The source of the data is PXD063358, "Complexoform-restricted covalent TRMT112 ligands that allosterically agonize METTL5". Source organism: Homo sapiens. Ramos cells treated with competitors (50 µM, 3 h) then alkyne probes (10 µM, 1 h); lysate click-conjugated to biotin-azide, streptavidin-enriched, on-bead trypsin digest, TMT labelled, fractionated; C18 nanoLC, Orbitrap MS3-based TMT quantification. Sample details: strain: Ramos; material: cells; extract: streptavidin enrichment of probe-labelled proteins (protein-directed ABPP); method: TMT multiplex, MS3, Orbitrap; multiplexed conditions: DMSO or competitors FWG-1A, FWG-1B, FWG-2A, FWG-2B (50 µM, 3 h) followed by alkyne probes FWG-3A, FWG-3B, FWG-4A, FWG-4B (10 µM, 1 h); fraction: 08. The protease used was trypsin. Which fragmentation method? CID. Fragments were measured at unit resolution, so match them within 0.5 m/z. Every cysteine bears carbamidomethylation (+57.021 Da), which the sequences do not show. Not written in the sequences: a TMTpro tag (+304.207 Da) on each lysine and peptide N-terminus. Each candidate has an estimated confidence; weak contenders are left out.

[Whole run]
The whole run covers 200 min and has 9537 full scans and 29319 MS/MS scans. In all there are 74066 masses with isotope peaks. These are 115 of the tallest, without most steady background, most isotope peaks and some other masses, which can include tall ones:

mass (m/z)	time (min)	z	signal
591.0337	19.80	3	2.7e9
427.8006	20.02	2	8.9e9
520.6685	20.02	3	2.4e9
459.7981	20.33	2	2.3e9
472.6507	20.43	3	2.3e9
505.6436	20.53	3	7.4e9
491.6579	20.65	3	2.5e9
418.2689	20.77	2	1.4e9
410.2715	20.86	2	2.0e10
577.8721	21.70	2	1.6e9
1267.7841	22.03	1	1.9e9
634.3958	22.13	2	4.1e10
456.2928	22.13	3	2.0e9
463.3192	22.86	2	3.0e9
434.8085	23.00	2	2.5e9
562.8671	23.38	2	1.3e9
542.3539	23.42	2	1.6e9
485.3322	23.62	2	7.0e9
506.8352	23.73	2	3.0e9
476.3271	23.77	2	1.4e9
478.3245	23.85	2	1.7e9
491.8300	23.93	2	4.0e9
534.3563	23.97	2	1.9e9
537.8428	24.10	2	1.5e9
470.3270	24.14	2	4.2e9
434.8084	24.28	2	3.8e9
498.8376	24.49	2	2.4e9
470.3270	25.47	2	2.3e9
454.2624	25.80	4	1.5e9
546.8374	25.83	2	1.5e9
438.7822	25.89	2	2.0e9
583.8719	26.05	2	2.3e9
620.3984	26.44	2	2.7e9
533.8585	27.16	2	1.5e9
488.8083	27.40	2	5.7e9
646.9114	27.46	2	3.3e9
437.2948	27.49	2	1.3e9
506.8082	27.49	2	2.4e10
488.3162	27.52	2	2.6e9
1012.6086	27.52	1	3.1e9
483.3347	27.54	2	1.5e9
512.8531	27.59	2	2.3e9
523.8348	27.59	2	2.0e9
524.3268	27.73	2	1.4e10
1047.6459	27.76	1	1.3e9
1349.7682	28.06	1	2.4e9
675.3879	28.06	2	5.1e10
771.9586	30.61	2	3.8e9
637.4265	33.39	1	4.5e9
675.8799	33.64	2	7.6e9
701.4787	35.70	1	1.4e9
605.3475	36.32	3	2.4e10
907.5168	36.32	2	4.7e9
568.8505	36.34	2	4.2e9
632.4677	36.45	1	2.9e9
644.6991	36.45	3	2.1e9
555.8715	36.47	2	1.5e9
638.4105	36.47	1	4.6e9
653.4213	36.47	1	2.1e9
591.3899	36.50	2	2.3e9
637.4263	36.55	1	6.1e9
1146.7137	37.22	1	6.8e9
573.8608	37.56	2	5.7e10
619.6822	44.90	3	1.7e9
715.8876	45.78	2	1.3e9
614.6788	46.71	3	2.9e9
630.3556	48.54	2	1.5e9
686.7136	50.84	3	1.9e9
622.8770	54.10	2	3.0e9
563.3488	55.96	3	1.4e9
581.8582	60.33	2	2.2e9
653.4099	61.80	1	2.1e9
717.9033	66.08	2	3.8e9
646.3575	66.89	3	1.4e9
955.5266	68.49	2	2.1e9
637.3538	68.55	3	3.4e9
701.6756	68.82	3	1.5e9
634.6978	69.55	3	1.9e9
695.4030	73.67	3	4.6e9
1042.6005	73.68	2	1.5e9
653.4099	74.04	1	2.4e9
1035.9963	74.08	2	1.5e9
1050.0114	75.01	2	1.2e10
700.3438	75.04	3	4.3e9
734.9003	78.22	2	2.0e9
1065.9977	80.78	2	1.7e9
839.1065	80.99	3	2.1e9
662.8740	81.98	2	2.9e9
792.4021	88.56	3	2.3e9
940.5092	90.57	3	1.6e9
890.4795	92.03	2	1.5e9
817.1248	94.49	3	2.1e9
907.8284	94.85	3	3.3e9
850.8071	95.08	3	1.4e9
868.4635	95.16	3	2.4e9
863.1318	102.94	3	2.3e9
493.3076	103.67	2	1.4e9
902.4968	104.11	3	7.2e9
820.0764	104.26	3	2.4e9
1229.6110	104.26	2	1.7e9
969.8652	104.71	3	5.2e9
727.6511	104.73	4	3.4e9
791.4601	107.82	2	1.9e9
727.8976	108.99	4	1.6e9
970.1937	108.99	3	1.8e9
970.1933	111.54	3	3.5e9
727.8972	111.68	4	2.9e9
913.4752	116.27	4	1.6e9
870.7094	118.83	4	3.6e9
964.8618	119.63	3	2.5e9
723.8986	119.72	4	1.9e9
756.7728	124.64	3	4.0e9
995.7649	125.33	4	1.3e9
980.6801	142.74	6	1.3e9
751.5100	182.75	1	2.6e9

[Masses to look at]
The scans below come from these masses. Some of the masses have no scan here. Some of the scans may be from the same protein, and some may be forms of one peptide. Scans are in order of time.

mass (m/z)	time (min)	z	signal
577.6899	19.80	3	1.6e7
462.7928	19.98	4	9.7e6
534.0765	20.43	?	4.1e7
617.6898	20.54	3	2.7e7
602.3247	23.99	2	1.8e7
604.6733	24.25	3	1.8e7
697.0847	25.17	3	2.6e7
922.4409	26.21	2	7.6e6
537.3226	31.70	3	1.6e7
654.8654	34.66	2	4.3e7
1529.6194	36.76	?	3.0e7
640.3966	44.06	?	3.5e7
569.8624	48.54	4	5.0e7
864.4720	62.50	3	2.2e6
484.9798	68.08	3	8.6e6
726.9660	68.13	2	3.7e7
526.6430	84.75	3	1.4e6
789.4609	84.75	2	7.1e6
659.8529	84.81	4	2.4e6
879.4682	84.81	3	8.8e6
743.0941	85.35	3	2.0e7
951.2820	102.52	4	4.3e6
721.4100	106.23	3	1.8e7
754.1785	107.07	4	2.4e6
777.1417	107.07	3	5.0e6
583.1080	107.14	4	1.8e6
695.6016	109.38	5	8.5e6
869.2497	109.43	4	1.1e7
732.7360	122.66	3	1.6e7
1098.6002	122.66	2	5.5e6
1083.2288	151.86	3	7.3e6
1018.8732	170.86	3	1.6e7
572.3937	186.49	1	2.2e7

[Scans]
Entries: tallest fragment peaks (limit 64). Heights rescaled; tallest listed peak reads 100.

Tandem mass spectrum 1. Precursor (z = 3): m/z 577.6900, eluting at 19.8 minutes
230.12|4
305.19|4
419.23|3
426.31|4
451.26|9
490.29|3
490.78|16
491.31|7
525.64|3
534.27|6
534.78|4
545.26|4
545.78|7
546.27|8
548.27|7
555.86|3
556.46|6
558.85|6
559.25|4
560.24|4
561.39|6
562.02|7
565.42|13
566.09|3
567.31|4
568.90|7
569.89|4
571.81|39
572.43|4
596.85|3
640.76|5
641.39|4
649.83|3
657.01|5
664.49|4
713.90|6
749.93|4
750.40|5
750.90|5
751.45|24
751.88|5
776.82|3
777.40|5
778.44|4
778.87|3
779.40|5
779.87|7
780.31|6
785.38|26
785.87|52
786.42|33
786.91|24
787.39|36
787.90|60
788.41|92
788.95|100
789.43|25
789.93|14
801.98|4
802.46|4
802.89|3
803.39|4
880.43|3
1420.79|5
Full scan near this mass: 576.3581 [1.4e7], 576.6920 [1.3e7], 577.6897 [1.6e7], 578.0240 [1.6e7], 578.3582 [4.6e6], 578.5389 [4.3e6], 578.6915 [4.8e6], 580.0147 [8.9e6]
Best hit: NKESVNK
P(correct): 0.90
Labelled peaks: y1 451.26; y2 565.42; y3 664.49; y4 751.45; y5 880.43; y6^2 657.01; b1 419.23; b2^2 426.31; b3^2 490.78; b4^2 534.27; prec-H2O^3 571.81

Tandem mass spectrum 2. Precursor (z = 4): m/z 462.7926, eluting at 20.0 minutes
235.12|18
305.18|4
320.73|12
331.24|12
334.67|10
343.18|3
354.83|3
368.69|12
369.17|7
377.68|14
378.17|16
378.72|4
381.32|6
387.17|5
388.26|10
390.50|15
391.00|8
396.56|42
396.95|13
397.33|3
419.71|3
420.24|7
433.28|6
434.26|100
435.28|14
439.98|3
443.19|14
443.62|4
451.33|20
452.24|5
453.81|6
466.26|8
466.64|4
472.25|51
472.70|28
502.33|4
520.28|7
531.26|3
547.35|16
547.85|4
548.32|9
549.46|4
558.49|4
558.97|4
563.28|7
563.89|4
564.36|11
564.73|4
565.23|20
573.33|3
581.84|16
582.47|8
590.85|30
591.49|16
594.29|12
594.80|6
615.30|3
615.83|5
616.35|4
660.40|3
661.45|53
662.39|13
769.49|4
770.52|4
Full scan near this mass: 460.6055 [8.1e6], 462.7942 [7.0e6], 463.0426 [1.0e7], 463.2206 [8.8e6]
Best hit: EPHSKPIK
P(correct): 0.99
Labelled peaks: y1 451.33; y2 564.36; y3 661.45; y3^2 331.24; y5^2 590.85; y7^3 472.25; b1 434.26; b2 531.26; b3^2 334.67; b4^2 378.17; b5^2 594.29; b5^3 396.56; y4^2 or y2-NH3 547.35; b1 13C 435.28; y1 13C 452.24; y3 13C 662.39

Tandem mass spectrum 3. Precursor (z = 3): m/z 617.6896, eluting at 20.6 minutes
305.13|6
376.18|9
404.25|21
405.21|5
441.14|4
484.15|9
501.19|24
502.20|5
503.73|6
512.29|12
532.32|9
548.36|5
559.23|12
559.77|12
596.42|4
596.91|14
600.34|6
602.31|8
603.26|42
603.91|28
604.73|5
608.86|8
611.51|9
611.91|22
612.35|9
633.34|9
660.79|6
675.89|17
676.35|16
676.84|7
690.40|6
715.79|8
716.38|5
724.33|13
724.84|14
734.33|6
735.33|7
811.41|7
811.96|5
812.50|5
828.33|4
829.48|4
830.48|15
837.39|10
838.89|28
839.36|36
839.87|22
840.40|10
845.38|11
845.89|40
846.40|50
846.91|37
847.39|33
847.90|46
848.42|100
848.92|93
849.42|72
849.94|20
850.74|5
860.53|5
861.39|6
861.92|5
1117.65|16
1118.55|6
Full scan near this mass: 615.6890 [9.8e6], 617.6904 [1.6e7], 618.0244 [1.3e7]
Best hit: VQTTPSKPGGDR
P(correct): 0.99
Labelled peaks: y5 501.19; y8 1117.65; y8^2 559.23; b2 532.32; b3 633.34; b4 734.33; b7^2 675.89; b11^2 839.36; y5-NH3 484.15; a1 376.18; y4 or b1 404.25; y11^2 or b8^2 724.33; prec-H2O^3 611.91; y5 13C 502.20; y8 13C 1118.55

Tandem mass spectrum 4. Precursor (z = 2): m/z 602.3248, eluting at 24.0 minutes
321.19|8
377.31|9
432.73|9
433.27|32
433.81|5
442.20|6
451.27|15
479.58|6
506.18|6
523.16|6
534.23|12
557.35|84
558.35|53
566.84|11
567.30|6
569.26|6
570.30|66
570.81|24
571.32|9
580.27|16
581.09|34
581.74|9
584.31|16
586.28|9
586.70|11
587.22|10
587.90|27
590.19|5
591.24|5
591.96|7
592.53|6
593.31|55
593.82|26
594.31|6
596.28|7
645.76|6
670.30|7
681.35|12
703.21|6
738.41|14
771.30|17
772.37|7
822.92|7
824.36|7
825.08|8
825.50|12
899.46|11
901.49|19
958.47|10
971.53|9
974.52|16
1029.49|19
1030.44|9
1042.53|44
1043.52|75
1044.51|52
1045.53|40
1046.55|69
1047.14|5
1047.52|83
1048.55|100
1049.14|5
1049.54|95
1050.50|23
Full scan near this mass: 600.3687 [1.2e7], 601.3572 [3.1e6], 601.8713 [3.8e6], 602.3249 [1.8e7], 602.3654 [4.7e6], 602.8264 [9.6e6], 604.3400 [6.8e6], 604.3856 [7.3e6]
Best hit: QTFGYGAR
P(correct): 0.90
Labelled peaks: y5 523.16; y6 670.30; y7 771.30; b1 433.27; b2 534.23; b3 681.35; b4 738.41; b5 901.49; b6 958.47; b7 1029.49; prec-H2O^2 593.31; y7 13C 772.37; b7 13C 1030.44

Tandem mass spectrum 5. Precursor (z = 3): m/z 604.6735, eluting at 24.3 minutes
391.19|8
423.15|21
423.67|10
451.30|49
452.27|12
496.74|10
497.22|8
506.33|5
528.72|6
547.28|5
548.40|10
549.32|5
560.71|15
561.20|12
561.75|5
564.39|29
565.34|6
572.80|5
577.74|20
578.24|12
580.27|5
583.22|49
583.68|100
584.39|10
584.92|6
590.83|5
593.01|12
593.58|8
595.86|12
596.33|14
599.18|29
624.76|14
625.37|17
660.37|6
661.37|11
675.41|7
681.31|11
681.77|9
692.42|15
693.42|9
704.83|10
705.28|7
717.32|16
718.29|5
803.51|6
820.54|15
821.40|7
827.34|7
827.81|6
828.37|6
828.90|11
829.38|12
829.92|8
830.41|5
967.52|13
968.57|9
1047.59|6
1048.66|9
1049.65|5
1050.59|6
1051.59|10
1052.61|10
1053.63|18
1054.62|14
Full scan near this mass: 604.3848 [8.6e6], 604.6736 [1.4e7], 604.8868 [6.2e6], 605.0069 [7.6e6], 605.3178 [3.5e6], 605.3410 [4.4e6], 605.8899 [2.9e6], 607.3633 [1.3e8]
Best hit: M[Oxidation]QHQFQQLK
P(correct): 0.99
Labelled peaks: y1 451.30; y2 564.39; y3 692.42; y4 820.54; y5 967.52; y6^2 548.40; b2 580.27; b3 717.32; b4^2 423.15; b5^2 496.74; b6^2 560.71; b7^2 624.76; y3-NH3 675.41; y4-NH3 803.51; b8^2 or y8^2 681.31; y2 13C 565.34; y3 13C 693.42; b3 13C 718.29; y4 13C 821.40; y5 13C 968.57

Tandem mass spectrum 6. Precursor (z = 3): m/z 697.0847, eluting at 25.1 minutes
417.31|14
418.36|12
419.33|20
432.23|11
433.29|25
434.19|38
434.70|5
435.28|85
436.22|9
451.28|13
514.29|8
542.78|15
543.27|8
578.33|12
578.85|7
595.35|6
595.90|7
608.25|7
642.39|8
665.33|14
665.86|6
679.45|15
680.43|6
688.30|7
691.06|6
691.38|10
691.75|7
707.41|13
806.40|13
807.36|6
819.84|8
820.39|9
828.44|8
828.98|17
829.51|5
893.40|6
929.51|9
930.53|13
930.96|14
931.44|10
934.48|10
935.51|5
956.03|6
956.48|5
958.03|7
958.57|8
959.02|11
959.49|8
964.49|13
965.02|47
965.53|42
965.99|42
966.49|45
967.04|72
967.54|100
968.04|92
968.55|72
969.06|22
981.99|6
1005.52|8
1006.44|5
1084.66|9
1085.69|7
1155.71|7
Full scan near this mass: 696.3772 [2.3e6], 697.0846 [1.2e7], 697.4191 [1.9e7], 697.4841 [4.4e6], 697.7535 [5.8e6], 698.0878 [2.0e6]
Best hit: ESSVVQAGGSKK
P(correct): 0.90
Labelled peaks: y1 451.28; y4^2 514.29; y5 1084.66; y5^2 542.78; y6 1155.71; y6^2 578.33; y7^2 642.39; y11^2 828.98; b1 434.19; b3 608.25; b4 707.41; b5 806.40; b6 934.48; b7 1005.52; y1-H2O 433.29; a4 679.45; prec-H2O^3 691.38; b5 13C 807.36; b6 13C 935.51; b7 13C 1006.44; y5 13C 1085.69

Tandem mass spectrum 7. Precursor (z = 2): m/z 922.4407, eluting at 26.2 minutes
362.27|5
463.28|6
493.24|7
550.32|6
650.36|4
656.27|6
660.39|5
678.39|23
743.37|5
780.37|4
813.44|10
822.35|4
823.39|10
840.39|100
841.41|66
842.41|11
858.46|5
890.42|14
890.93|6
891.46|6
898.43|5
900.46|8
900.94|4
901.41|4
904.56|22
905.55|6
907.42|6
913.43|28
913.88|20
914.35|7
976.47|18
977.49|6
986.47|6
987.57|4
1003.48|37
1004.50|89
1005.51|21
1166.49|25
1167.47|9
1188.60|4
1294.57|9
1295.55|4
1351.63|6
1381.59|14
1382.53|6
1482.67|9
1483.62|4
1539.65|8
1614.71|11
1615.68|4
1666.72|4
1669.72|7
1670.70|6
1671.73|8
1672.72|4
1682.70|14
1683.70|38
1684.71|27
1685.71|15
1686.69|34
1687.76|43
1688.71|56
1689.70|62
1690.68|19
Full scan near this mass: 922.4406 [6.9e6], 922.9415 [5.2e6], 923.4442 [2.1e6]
Best hit: GTSQYYPSYSGSSR
P(correct): 0.99
Labelled peaks: y5 493.24; y6 656.27; y7 743.37; y8 840.39; y9 1003.48; y10 1166.49; y11 1294.57; y12 1381.59; y13 1482.67; b1 362.27; b2 463.28; b3 550.32; b4 678.39; b6 1004.50; b8 1188.60; b9 1351.63; b13 1669.72; y8-H2O 822.35; b4-H2O 660.39; a4 650.36; a5 813.44; a6 976.47; b5-H2O or y8-NH3 823.39; prec-H2O^2 913.43; b6 13C 1005.51; y10 13C 1167.47; y11 13C 1295.55; y12 13C 1382.53; y13 13C 1483.62; b13 13C 1670.70

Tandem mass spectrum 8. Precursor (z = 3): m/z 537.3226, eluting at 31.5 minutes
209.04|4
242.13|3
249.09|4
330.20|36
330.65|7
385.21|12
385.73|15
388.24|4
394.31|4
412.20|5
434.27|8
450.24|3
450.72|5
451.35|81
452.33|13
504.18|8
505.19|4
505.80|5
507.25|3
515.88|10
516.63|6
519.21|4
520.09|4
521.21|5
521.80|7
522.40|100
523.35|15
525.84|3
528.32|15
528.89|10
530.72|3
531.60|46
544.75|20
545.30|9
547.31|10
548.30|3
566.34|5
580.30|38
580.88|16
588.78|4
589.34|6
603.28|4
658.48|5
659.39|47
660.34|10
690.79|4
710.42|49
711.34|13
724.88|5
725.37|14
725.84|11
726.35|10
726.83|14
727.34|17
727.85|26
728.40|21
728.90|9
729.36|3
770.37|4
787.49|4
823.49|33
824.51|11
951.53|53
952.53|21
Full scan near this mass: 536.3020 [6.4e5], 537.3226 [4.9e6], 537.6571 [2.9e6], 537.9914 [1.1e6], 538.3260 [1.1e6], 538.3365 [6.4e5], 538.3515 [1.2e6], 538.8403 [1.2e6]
Best hit: ELYIQHAK
P(correct): 0.99
Labelled peaks: y1 451.35; y2 522.40; y3 659.39; y3^2 330.20; y4 787.49; y4^2 394.31; y5^2 450.72; y7^2 588.78; b2 547.31; b3 710.42; b4 823.49; b5 951.53; b6^2 544.75; b7^2 580.30; prec-H2O^3 531.60; y1 13C 452.33; y2 13C 523.35; b2 13C 548.30; y3 13C 660.34; b3 13C 711.34; b4 13C 824.51; b5 13C 952.53

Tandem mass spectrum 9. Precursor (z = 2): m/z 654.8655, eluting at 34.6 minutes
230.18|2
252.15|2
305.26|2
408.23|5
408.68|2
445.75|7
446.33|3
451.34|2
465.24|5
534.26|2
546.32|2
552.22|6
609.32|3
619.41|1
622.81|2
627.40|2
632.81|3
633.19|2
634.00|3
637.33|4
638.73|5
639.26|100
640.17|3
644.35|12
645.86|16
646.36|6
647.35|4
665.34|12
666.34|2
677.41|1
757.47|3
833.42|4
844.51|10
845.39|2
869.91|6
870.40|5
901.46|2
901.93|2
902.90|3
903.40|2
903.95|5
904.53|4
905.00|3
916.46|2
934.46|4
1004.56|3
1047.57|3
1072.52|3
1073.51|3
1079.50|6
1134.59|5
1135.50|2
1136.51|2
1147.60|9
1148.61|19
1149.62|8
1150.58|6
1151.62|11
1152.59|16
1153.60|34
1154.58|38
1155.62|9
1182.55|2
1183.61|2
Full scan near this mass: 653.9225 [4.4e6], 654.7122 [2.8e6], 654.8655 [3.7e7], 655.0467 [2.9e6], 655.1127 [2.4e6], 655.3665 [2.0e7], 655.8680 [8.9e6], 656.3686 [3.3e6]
Best hit: CSLPATLSR
P(correct): 0.99
Labelled peaks: y6 644.35; y7 757.47; y8 844.51; b1 465.24; b2 552.22; b3 665.34; b5 833.42; b6 934.46; b7 1047.57; b8 1134.59; y6-NH3 627.40; b2-H2O 534.26; b6-H2O 916.46; a3 637.33; prec-H2O^2 645.86; b3 13C 666.34; y8 13C 845.39; b8 13C 1135.50

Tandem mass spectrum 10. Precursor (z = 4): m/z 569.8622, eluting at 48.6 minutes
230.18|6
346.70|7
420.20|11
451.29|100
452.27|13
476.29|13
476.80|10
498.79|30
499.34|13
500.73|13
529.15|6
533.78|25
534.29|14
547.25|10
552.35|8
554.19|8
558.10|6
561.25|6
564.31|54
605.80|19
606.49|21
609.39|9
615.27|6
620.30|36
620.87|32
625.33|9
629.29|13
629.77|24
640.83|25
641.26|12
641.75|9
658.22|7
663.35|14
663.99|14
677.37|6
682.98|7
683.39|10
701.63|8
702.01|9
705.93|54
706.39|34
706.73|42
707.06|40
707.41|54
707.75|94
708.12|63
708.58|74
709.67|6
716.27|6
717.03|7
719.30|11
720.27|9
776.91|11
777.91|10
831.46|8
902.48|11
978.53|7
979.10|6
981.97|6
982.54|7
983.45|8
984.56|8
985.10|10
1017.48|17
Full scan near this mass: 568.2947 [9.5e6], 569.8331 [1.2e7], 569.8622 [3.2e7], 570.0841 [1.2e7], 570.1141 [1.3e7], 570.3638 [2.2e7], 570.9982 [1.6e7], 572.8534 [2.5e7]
Best hit: VKDDVDKLK
P(correct): 0.99
Labelled peaks: y1 451.29; y2 564.31; y5^2 605.80; y6^2 663.35; y8^3 625.33; b3^2 476.29; b4^2 533.78; b6^2 640.83; y1 13C 452.27

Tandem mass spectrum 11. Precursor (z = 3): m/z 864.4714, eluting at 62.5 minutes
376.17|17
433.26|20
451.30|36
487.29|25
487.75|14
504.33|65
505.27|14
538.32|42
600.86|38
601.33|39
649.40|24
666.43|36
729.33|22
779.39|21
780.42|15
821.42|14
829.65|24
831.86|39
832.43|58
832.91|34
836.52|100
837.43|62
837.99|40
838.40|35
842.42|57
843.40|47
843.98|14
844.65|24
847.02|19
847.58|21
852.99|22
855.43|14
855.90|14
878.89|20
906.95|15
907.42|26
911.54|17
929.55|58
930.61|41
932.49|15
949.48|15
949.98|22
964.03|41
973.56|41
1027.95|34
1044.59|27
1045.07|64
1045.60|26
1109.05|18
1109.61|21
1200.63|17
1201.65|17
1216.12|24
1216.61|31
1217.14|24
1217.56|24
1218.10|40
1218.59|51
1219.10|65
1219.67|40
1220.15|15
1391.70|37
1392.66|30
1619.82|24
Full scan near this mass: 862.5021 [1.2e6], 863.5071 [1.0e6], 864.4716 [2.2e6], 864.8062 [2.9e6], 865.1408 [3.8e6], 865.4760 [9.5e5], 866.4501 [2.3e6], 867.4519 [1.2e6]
Best hit: AGAPGALSPSYDGGLHGLQSK
P(correct): 0.99
Labelled peaks: y1 451.30; y2 538.32; y3 666.43; y4 779.39; y5 836.52; y6 973.56; y9 1200.63; y9^2 600.86; y13^2 832.43; y15^2 932.49; y18^2 1044.59; y20^2 1109.05; b1 376.17; b2 433.26; b3 504.33; b4 601.33; b6 729.33; b7 842.42; b8 929.55; b12 1391.70; b16^2 878.89; b17^2 907.42; b19^2 1027.95; b8-H2O 911.54; y6^2 or b3-NH3 487.29; y3-NH3 or y10-H2O^2 649.40; b3 13C 505.27; y5 13C 837.43; b8 13C 930.61; b12 13C 1392.66

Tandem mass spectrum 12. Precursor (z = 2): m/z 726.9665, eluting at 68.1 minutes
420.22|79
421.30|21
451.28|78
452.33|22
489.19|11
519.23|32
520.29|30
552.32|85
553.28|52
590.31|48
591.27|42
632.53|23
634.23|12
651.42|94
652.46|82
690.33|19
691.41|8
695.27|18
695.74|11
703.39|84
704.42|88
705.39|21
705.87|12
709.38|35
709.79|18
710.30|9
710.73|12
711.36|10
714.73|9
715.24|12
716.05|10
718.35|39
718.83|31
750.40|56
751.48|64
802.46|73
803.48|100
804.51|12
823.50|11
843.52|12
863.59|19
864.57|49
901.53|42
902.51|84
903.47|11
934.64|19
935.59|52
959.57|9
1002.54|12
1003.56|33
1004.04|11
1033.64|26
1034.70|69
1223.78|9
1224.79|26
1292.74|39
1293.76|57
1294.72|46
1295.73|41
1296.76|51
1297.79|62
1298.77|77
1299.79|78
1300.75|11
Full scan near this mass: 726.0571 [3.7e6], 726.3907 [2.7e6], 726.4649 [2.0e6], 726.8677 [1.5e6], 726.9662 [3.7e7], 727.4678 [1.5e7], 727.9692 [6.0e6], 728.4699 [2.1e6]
Best hit: DVALVVTK
P(correct): 0.99
Labelled peaks: y1 451.28; y2 552.32; y3 651.42; y4 750.40; y5 863.59; y6 934.64; y7 1033.64; b1 420.22; b2 519.23; b3 590.31; b4 703.39; b5 802.46; b6 901.53; b7 1002.54; b1 13C 421.30; y1 13C 452.33

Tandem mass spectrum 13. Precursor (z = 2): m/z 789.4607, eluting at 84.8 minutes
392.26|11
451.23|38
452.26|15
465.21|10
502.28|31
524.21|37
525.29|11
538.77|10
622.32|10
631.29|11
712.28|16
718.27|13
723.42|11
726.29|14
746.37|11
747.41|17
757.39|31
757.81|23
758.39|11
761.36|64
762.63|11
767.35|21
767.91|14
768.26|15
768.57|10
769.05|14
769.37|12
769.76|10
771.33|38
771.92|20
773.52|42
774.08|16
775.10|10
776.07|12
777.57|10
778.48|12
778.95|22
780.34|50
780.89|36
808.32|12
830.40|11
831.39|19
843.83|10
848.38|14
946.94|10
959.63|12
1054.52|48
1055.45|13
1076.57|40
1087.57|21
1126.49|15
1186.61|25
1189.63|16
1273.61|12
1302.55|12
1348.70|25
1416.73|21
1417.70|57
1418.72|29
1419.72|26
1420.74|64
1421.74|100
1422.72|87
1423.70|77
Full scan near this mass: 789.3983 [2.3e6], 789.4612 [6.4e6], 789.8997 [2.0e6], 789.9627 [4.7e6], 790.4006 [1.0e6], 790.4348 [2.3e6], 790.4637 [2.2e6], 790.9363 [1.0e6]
Best hit: SVQQTVELLTR
P(correct): 0.99
Labelled peaks: y4 502.28; y5 631.29; y8 959.63; y9 1087.57; y10 1186.61; b1 392.26; b4 747.41; b5 848.38; b7 1076.57; b8 1189.63; b9 1302.55; b5-H2O 830.40; y7 or b5-NH3 831.39; prec-H2O^2 780.34

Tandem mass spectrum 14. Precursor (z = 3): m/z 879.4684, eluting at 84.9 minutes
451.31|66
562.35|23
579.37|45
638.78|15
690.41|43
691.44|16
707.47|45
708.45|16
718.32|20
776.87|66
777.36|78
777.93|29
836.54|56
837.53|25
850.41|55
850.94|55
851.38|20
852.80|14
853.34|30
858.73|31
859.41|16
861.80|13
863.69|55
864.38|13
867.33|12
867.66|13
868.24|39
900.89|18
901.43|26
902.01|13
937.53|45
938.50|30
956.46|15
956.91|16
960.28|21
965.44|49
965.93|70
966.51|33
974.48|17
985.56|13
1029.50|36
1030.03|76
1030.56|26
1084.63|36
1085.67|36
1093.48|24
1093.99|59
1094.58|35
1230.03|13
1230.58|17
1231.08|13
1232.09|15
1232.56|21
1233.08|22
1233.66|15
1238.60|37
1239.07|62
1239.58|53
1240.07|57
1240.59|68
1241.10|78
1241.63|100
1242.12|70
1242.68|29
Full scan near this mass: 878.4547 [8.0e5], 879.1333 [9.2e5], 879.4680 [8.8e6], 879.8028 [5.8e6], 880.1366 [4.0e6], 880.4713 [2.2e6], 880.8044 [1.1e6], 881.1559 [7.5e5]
Best hit: QREPGLGFSFEFTEQQK
P(correct): 0.99
Labelled peaks: y1 451.31; y2 579.37; y3 707.47; y4 836.54; y5 937.53; y6 1084.63; y14^2 960.28; b3 718.32; b6 985.56; b9^2 638.78; b11^2 777.36; b12^2 850.94; b13^2 901.43; b14^2 965.93; b15^2 1029.50; y2-NH3 562.35; b14-H2O^2 956.46; a3 690.41; b16^2 or y16-H2O^2 1093.48; y3 13C 708.45; y4 13C 837.53; y5 13C 938.50

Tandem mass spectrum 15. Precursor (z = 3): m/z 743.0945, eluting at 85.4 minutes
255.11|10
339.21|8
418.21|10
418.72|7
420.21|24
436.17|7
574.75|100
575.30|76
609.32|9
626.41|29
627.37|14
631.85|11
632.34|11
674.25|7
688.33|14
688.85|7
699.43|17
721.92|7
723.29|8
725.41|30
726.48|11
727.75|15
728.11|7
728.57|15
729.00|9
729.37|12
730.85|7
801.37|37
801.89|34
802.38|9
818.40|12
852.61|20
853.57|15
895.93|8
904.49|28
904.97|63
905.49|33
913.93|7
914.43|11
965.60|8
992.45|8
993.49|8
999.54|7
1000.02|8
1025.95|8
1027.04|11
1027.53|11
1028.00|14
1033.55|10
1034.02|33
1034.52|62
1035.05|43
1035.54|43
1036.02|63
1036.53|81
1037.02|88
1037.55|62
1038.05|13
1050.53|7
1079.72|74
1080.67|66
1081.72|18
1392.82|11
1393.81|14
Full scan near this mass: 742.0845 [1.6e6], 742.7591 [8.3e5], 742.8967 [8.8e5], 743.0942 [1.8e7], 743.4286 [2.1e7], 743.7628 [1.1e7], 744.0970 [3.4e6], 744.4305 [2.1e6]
Best hit: DATSRPTDNILIPQLIR
P(correct): 0.99
Labelled peaks: y5 626.41; y7 852.61; y8 965.60; y9 1079.72; y12 1392.82; b1 420.21; b5^2 418.21; b7 1033.55; b8^2 574.75; b9^2 631.85; b10^2 688.33; b12^2 801.37; b14^2 913.93; b16^2 1027.53; y5-NH3 609.32; y14^2 or b5-NH3 818.40; y16^2 or a6 904.49; y5 13C 627.37

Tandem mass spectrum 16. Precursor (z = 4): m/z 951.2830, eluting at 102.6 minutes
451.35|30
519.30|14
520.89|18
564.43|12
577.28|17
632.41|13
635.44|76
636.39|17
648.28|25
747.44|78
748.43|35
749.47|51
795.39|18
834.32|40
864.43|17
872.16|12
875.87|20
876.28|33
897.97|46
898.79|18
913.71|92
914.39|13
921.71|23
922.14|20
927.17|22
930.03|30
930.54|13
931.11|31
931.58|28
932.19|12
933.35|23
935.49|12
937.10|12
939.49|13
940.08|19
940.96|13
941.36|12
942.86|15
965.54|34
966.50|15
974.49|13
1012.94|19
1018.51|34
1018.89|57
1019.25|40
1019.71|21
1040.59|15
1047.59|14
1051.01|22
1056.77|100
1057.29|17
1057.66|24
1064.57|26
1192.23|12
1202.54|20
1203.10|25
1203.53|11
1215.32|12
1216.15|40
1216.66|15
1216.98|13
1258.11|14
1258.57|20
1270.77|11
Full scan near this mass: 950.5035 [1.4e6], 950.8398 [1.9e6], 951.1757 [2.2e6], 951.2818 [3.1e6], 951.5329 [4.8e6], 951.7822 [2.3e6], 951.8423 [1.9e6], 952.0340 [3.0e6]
Best hit: TILDPLTLVQGNQNEDKHLVTDNPSK
P(correct): 0.99
Labelled peaks: y1 451.35; y3 635.44; y4 749.47; y5 864.43; y6 965.54; y7 1064.57; y11^2 931.58; b2 519.30; b3 632.41; b4 747.44; b9 1270.77; b19^3 913.71; b22^3 1018.89; b23^3 1056.77; y7-NH3 1047.59; y3 13C 636.39; b4 13C 748.43; y6 13C 966.50

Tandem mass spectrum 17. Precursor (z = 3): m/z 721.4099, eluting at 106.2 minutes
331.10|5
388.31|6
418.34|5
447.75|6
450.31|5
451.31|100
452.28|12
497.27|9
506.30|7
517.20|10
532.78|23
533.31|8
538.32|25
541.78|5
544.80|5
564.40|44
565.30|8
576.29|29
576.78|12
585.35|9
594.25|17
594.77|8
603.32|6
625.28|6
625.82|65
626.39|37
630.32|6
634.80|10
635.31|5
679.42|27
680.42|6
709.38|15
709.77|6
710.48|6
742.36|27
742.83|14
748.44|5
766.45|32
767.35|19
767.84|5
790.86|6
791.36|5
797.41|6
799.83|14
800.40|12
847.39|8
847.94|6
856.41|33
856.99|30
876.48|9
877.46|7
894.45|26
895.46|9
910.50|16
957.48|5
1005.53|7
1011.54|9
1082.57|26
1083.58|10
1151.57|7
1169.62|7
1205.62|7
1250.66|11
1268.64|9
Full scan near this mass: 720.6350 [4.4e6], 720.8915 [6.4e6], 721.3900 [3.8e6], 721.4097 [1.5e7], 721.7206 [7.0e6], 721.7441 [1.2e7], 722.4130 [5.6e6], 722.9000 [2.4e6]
Best hit: IYESLTASVQSDLK
P(correct): 0.99
Labelled peaks: y1 451.31; y2 564.40; y3 679.42; y4 766.45; y5 894.45; y5^2 447.75; y6^2 497.27; b1 418.34; b4 797.41; b5 910.50; b6 1011.54; b7 1082.57; b7^2 541.78; b8 1169.62; b8^2 585.35; b9 1268.64; b9^2 634.80; b11^2 742.36; b12^2 799.83; b13^2 856.41; y4-H2O 748.44; y5-H2O 876.48; b9-H2O 1250.66; b9-H2O^2 625.82; b12-H2O^2 790.86; b13-H2O^2 847.39; y8^2 or b8-H2O^2 576.29; y1 13C 452.28; y2 13C 565.30; y3 13C 680.42; y4 13C 767.35; y5 13C 895.46; b7 13C 1083.58

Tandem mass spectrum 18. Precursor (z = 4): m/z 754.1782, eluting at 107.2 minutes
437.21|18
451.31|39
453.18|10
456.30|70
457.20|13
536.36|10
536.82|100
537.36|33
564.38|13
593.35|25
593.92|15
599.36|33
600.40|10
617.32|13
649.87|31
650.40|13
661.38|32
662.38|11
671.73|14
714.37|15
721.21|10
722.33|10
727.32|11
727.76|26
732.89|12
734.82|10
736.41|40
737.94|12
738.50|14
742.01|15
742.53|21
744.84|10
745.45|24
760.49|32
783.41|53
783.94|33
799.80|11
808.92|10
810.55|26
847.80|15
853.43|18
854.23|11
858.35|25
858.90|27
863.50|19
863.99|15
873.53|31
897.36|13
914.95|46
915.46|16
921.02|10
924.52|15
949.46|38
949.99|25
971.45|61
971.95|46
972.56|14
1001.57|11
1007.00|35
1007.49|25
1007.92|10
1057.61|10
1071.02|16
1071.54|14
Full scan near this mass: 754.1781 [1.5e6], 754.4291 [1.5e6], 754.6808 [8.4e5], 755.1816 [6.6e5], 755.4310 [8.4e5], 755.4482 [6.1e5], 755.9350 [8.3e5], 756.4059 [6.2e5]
Best hit: GVAEVLQDGDCPAVLIPSKPLAR
P(correct): 0.99
Labelled peaks: y4 456.30; y7^2 536.82; y12^2 783.41; y13^2 863.50; y14^2 921.02; y15^2 949.46; y16^2 1007.00; y17^2 1071.02; b4 661.38; b5 760.49; b6 873.53; b7 1001.57; b13^2 808.92; b14^2 858.35; b15^2 914.95; b16^2 971.45; b5-H2O 742.53; y4 13C 457.20; b4 13C 662.38

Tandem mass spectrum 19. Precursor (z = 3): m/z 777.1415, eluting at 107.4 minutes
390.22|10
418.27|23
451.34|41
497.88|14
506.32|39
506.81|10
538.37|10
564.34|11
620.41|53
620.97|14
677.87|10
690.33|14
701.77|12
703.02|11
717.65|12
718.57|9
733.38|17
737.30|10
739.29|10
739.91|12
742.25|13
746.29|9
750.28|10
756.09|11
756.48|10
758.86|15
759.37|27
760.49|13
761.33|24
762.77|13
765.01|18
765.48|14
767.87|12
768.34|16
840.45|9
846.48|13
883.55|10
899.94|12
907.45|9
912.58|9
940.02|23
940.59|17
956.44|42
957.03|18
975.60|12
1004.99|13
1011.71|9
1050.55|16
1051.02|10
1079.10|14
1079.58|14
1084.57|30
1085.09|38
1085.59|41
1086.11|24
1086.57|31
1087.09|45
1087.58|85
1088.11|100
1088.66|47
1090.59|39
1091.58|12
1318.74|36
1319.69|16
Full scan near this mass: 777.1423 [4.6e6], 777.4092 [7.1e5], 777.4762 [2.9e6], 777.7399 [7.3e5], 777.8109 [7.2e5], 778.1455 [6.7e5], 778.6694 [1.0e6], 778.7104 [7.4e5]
Best hit: ILTTIEDLDQKK
P(correct): 0.99
Labelled peaks: y1 451.34; y2 883.55; y3 1011.71; y3^2 506.32; y5^2 620.41; y6^2 677.87; y10^2 899.94; y11^2 956.44; b1 418.27; b5 846.48; b6 975.60; b7 1090.59; b9 1318.74; b11^2 940.02; a1 390.22; b4 or y7-H2O^2 733.38; b7 13C 1091.58; b9 13C 1319.69

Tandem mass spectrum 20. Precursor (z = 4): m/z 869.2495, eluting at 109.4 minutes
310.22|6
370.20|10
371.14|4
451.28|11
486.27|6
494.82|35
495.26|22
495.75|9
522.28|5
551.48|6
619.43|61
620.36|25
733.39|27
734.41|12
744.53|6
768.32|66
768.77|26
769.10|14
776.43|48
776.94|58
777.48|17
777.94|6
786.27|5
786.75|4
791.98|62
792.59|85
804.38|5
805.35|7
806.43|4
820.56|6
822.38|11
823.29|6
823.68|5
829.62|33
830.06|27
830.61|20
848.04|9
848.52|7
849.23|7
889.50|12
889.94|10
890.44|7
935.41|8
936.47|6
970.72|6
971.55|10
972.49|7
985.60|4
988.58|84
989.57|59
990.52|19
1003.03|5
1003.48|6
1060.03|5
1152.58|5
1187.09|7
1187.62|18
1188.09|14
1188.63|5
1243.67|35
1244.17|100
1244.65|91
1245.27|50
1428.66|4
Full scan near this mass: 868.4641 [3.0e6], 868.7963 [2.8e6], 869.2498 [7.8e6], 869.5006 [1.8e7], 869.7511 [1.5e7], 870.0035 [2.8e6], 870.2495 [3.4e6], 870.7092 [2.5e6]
Best hit: DTIVLLCKPEPELNAAIPSANPAK
P(correct): 0.99
Labelled peaks: y1 451.28; y2 522.28; y3 619.43; y3^2 310.22; y5 804.38; y7 988.58; y7^2 494.82; y8^2 551.48; y10 1243.67; b8^2 776.94; b10^2 889.50; b12^2 1003.03; b16^2 1187.62; b17^2 1244.17; y7-NH3 971.55; y4 or b4 733.39; y3 13C 620.36; y7-NH3 13C 972.49; y7 13C 989.57

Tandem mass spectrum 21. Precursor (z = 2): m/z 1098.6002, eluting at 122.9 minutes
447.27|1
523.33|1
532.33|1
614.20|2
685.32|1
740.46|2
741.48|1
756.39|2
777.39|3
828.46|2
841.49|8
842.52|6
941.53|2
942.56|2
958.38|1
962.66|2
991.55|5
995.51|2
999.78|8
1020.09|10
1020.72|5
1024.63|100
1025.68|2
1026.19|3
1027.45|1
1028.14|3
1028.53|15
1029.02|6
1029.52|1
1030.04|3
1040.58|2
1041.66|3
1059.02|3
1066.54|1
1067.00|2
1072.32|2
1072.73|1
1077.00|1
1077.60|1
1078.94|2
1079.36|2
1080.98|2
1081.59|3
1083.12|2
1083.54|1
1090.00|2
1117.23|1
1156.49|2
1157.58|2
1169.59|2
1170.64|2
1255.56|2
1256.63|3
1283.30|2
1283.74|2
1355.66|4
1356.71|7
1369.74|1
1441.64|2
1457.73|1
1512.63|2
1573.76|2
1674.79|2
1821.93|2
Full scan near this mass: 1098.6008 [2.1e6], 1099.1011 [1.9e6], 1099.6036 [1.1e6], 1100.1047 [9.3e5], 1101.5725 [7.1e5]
Best hit: AFTGFIVEADTPGIQIGR
P(correct): 0.90
Labelled peaks: y7 740.46; y8 841.49; y11 1156.49; b5 828.46; b7 1040.58; b10 1355.66; y7 13C 741.48; y8 13C 842.52; y11 13C 1157.58

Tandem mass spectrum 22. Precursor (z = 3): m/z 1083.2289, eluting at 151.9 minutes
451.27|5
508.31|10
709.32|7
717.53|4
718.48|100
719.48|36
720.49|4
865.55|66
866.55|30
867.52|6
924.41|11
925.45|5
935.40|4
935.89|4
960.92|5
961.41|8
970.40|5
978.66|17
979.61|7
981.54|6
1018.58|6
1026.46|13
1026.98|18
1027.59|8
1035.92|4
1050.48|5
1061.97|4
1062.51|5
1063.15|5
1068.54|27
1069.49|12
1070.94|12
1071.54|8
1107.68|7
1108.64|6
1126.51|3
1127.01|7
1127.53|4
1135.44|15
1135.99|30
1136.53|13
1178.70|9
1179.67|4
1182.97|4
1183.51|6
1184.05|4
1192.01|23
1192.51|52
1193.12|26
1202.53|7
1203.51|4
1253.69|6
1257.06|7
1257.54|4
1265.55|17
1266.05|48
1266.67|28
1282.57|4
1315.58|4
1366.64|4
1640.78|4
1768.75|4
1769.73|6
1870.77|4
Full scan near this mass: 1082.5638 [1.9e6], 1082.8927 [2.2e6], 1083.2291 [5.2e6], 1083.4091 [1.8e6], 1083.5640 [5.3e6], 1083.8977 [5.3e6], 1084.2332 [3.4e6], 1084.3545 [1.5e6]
Best hit: EQFSQGSPSNCLETSLAEIFPLGK
P(correct): 0.99
Labelled peaks: y1 451.27; y2 508.31; y4 718.48; y5 865.55; y6 978.66; y7 1107.68; y8 1178.70; b3 709.32; b5 924.41; b6 981.54; b7 1068.54; b10 1366.64; b13 1768.75; b14^2 935.40; b17^2 1070.94; b18^2 1135.99; b19^2 1192.51; b20^2 1266.05; b7-H2O 1050.48; b16-H2O^2 1026.46; b17-H2O^2 1061.97; b18-H2O^2 1126.51; y4 13C 719.48; y5 13C 866.55; b5 13C 925.45; y6 13C 979.61; b7 13C 1069.49; y7 13C 1108.64; y8 13C 1179.67; b13 13C 1769.73

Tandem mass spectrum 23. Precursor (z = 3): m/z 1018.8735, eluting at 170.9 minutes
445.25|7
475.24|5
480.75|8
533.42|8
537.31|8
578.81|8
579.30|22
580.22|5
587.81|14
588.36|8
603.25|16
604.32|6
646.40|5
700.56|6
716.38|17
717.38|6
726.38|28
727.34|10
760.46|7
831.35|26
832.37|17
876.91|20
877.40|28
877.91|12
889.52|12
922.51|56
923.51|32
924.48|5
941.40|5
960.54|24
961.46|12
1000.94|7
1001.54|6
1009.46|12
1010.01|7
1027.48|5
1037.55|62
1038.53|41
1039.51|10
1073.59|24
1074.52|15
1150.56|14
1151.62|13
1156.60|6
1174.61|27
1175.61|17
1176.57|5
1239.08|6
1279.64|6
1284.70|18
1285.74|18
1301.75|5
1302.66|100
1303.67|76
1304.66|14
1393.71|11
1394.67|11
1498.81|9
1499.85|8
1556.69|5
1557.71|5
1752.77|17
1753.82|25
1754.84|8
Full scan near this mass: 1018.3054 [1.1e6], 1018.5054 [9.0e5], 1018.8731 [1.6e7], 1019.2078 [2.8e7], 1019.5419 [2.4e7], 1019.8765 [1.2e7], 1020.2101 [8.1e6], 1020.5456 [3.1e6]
Best hit: IDLNEALTQPVYDQIDPVFGSIFR
P(correct): 0.99
Labelled peaks: y5 579.30; y6 726.38; y8 922.51; y9 1037.55; y10 1150.56; y12 1393.71; y13 1556.69; y15 1752.77; y15^2 877.40; b2 533.42; b3 646.40; b4 760.46; b5 889.52; b5^2 445.25; b6 960.54; b6^2 480.75; b7 1073.59; b7^2 537.31; b8 1174.61; b8^2 587.81; b9 1302.66; b11 1498.81; b12^2 831.35; b15^2 1009.46; b19^2 1239.08; b9-H2O 1284.70; b21-H2O^2 1301.75; y5 13C 580.22; y6 13C 727.34; y8 13C 923.51; b6 13C 961.46; y9 13C 1038.53; b7 13C 1074.52; y10 13C 1151.62; b8 13C 1175.61; b9-H2O 13C 1285.74; b9 13C 1303.67; y12 13C 1394.67; b11 13C 1499.85; y13 13C 1557.71

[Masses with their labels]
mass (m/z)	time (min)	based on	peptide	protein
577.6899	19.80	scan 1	NKESVNK	SMC2
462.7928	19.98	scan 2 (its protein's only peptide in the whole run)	EPHSKPIK	USP19 (rests on one peptide)
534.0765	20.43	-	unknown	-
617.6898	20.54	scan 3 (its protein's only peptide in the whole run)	VQTTPSKPGGDR	CDC20 (rests on one peptide)
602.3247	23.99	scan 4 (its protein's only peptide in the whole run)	QTFGYGAR	AHSA1 (rests on one peptide)
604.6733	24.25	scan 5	M[Oxidation]QHQFQQLK	NUGGC
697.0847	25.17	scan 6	ESSVVQAGGSKK	OBI1
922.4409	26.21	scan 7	GTSQYYPSYSGSSR	TCF3
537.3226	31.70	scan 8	ELYIQHAK	TFAM
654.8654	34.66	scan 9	CSLPATLSR	TIGAR
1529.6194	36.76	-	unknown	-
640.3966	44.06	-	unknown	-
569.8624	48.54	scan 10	VKDDVDKLK	OBI1
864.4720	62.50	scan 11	AGAPGALSPSYDGGLHGLQSK	TCF3
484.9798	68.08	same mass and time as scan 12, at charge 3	DVALVVTK	NUGGC
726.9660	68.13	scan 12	DVALVVTK	NUGGC
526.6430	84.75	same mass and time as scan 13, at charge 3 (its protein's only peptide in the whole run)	SVQQTVELLTR	MED20 (rests on one peptide)
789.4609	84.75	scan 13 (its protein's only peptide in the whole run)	SVQQTVELLTR	MED20 (rests on one peptide)
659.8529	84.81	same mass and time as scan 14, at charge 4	QREPGLGFSFEFTEQQK	ACADM
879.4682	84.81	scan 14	QREPGLGFSFEFTEQQK	ACADM
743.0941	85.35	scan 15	DATSRPTDNILIPQLIR	SEC63
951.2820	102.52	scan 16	TILDPLTLVQGNQNEDKHLVTDNPSK	OBI1
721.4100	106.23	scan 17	IYESLTASVQSDLK	NUGGC
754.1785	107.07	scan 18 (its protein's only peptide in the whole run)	GVAEVLQDGDCPAVLIPSKPLAR	SLC44A2 (rests on one peptide)
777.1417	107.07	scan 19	ILTTIEDLDQKK	SMC2
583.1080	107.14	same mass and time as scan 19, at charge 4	ILTTIEDLDQKK	SMC2
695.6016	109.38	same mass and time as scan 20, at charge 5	DTIVLLCKPEPELNAAIPSANPAK	PDCD6IP
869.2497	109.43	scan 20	DTIVLLCKPEPELNAAIPSANPAK	PDCD6IP
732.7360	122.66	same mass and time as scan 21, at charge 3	AFTGFIVEADTPGIQIGR	ACADM
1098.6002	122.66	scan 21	AFTGFIVEADTPGIQIGR	ACADM
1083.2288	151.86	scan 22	EQFSQGSPSNCLETSLAEIFPLGK	TIGAR
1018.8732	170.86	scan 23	IDLNEALTQPVYDQIDPVFGSIFR	NUGGC
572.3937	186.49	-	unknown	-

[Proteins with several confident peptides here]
- Scans 1 and 19: 2 peptides of Structural maintenance of chromosomes protein 2 (SMC2, O95347). These scans cover residues 864-870 and 1015-1026 of its 1197 residues.
- Scans 5, 12, 17 and 23: 4 peptides of Nuclear GTPase SLIP-GC (NUGGC, Q68CJ6). These scans cover residues 348-355, 567-590, 655-668 and 710-718 of its 796 residues.
- Scans 6, 10 and 16: 3 peptides of ORC ubiquitin ligase 1 (OBI1, Q5W0B1). These scans cover residues 126-151, 174-182 and 407-418 of its 726 residues.
- Scans 7 and 11: 2 peptides of Transcription factor E2-alpha (TCF3, P15923). These scans cover residues 145-158 and 372-392 of its 654 residues.
- Scans 9 and 22: 2 peptides of Fructose-2,6-bisphosphatase TIGAR (TIGAR, Q9NQ88). These scans cover residues 151-174 and 215-223 of its 270 residues.
- Scans 14 and 21: 2 peptides of Medium-chain specific acyl-CoA dehydrogenase, mitochondrial (ACADM, P11310). These scans cover residues 30-46 and 218-235 of its 421 residues.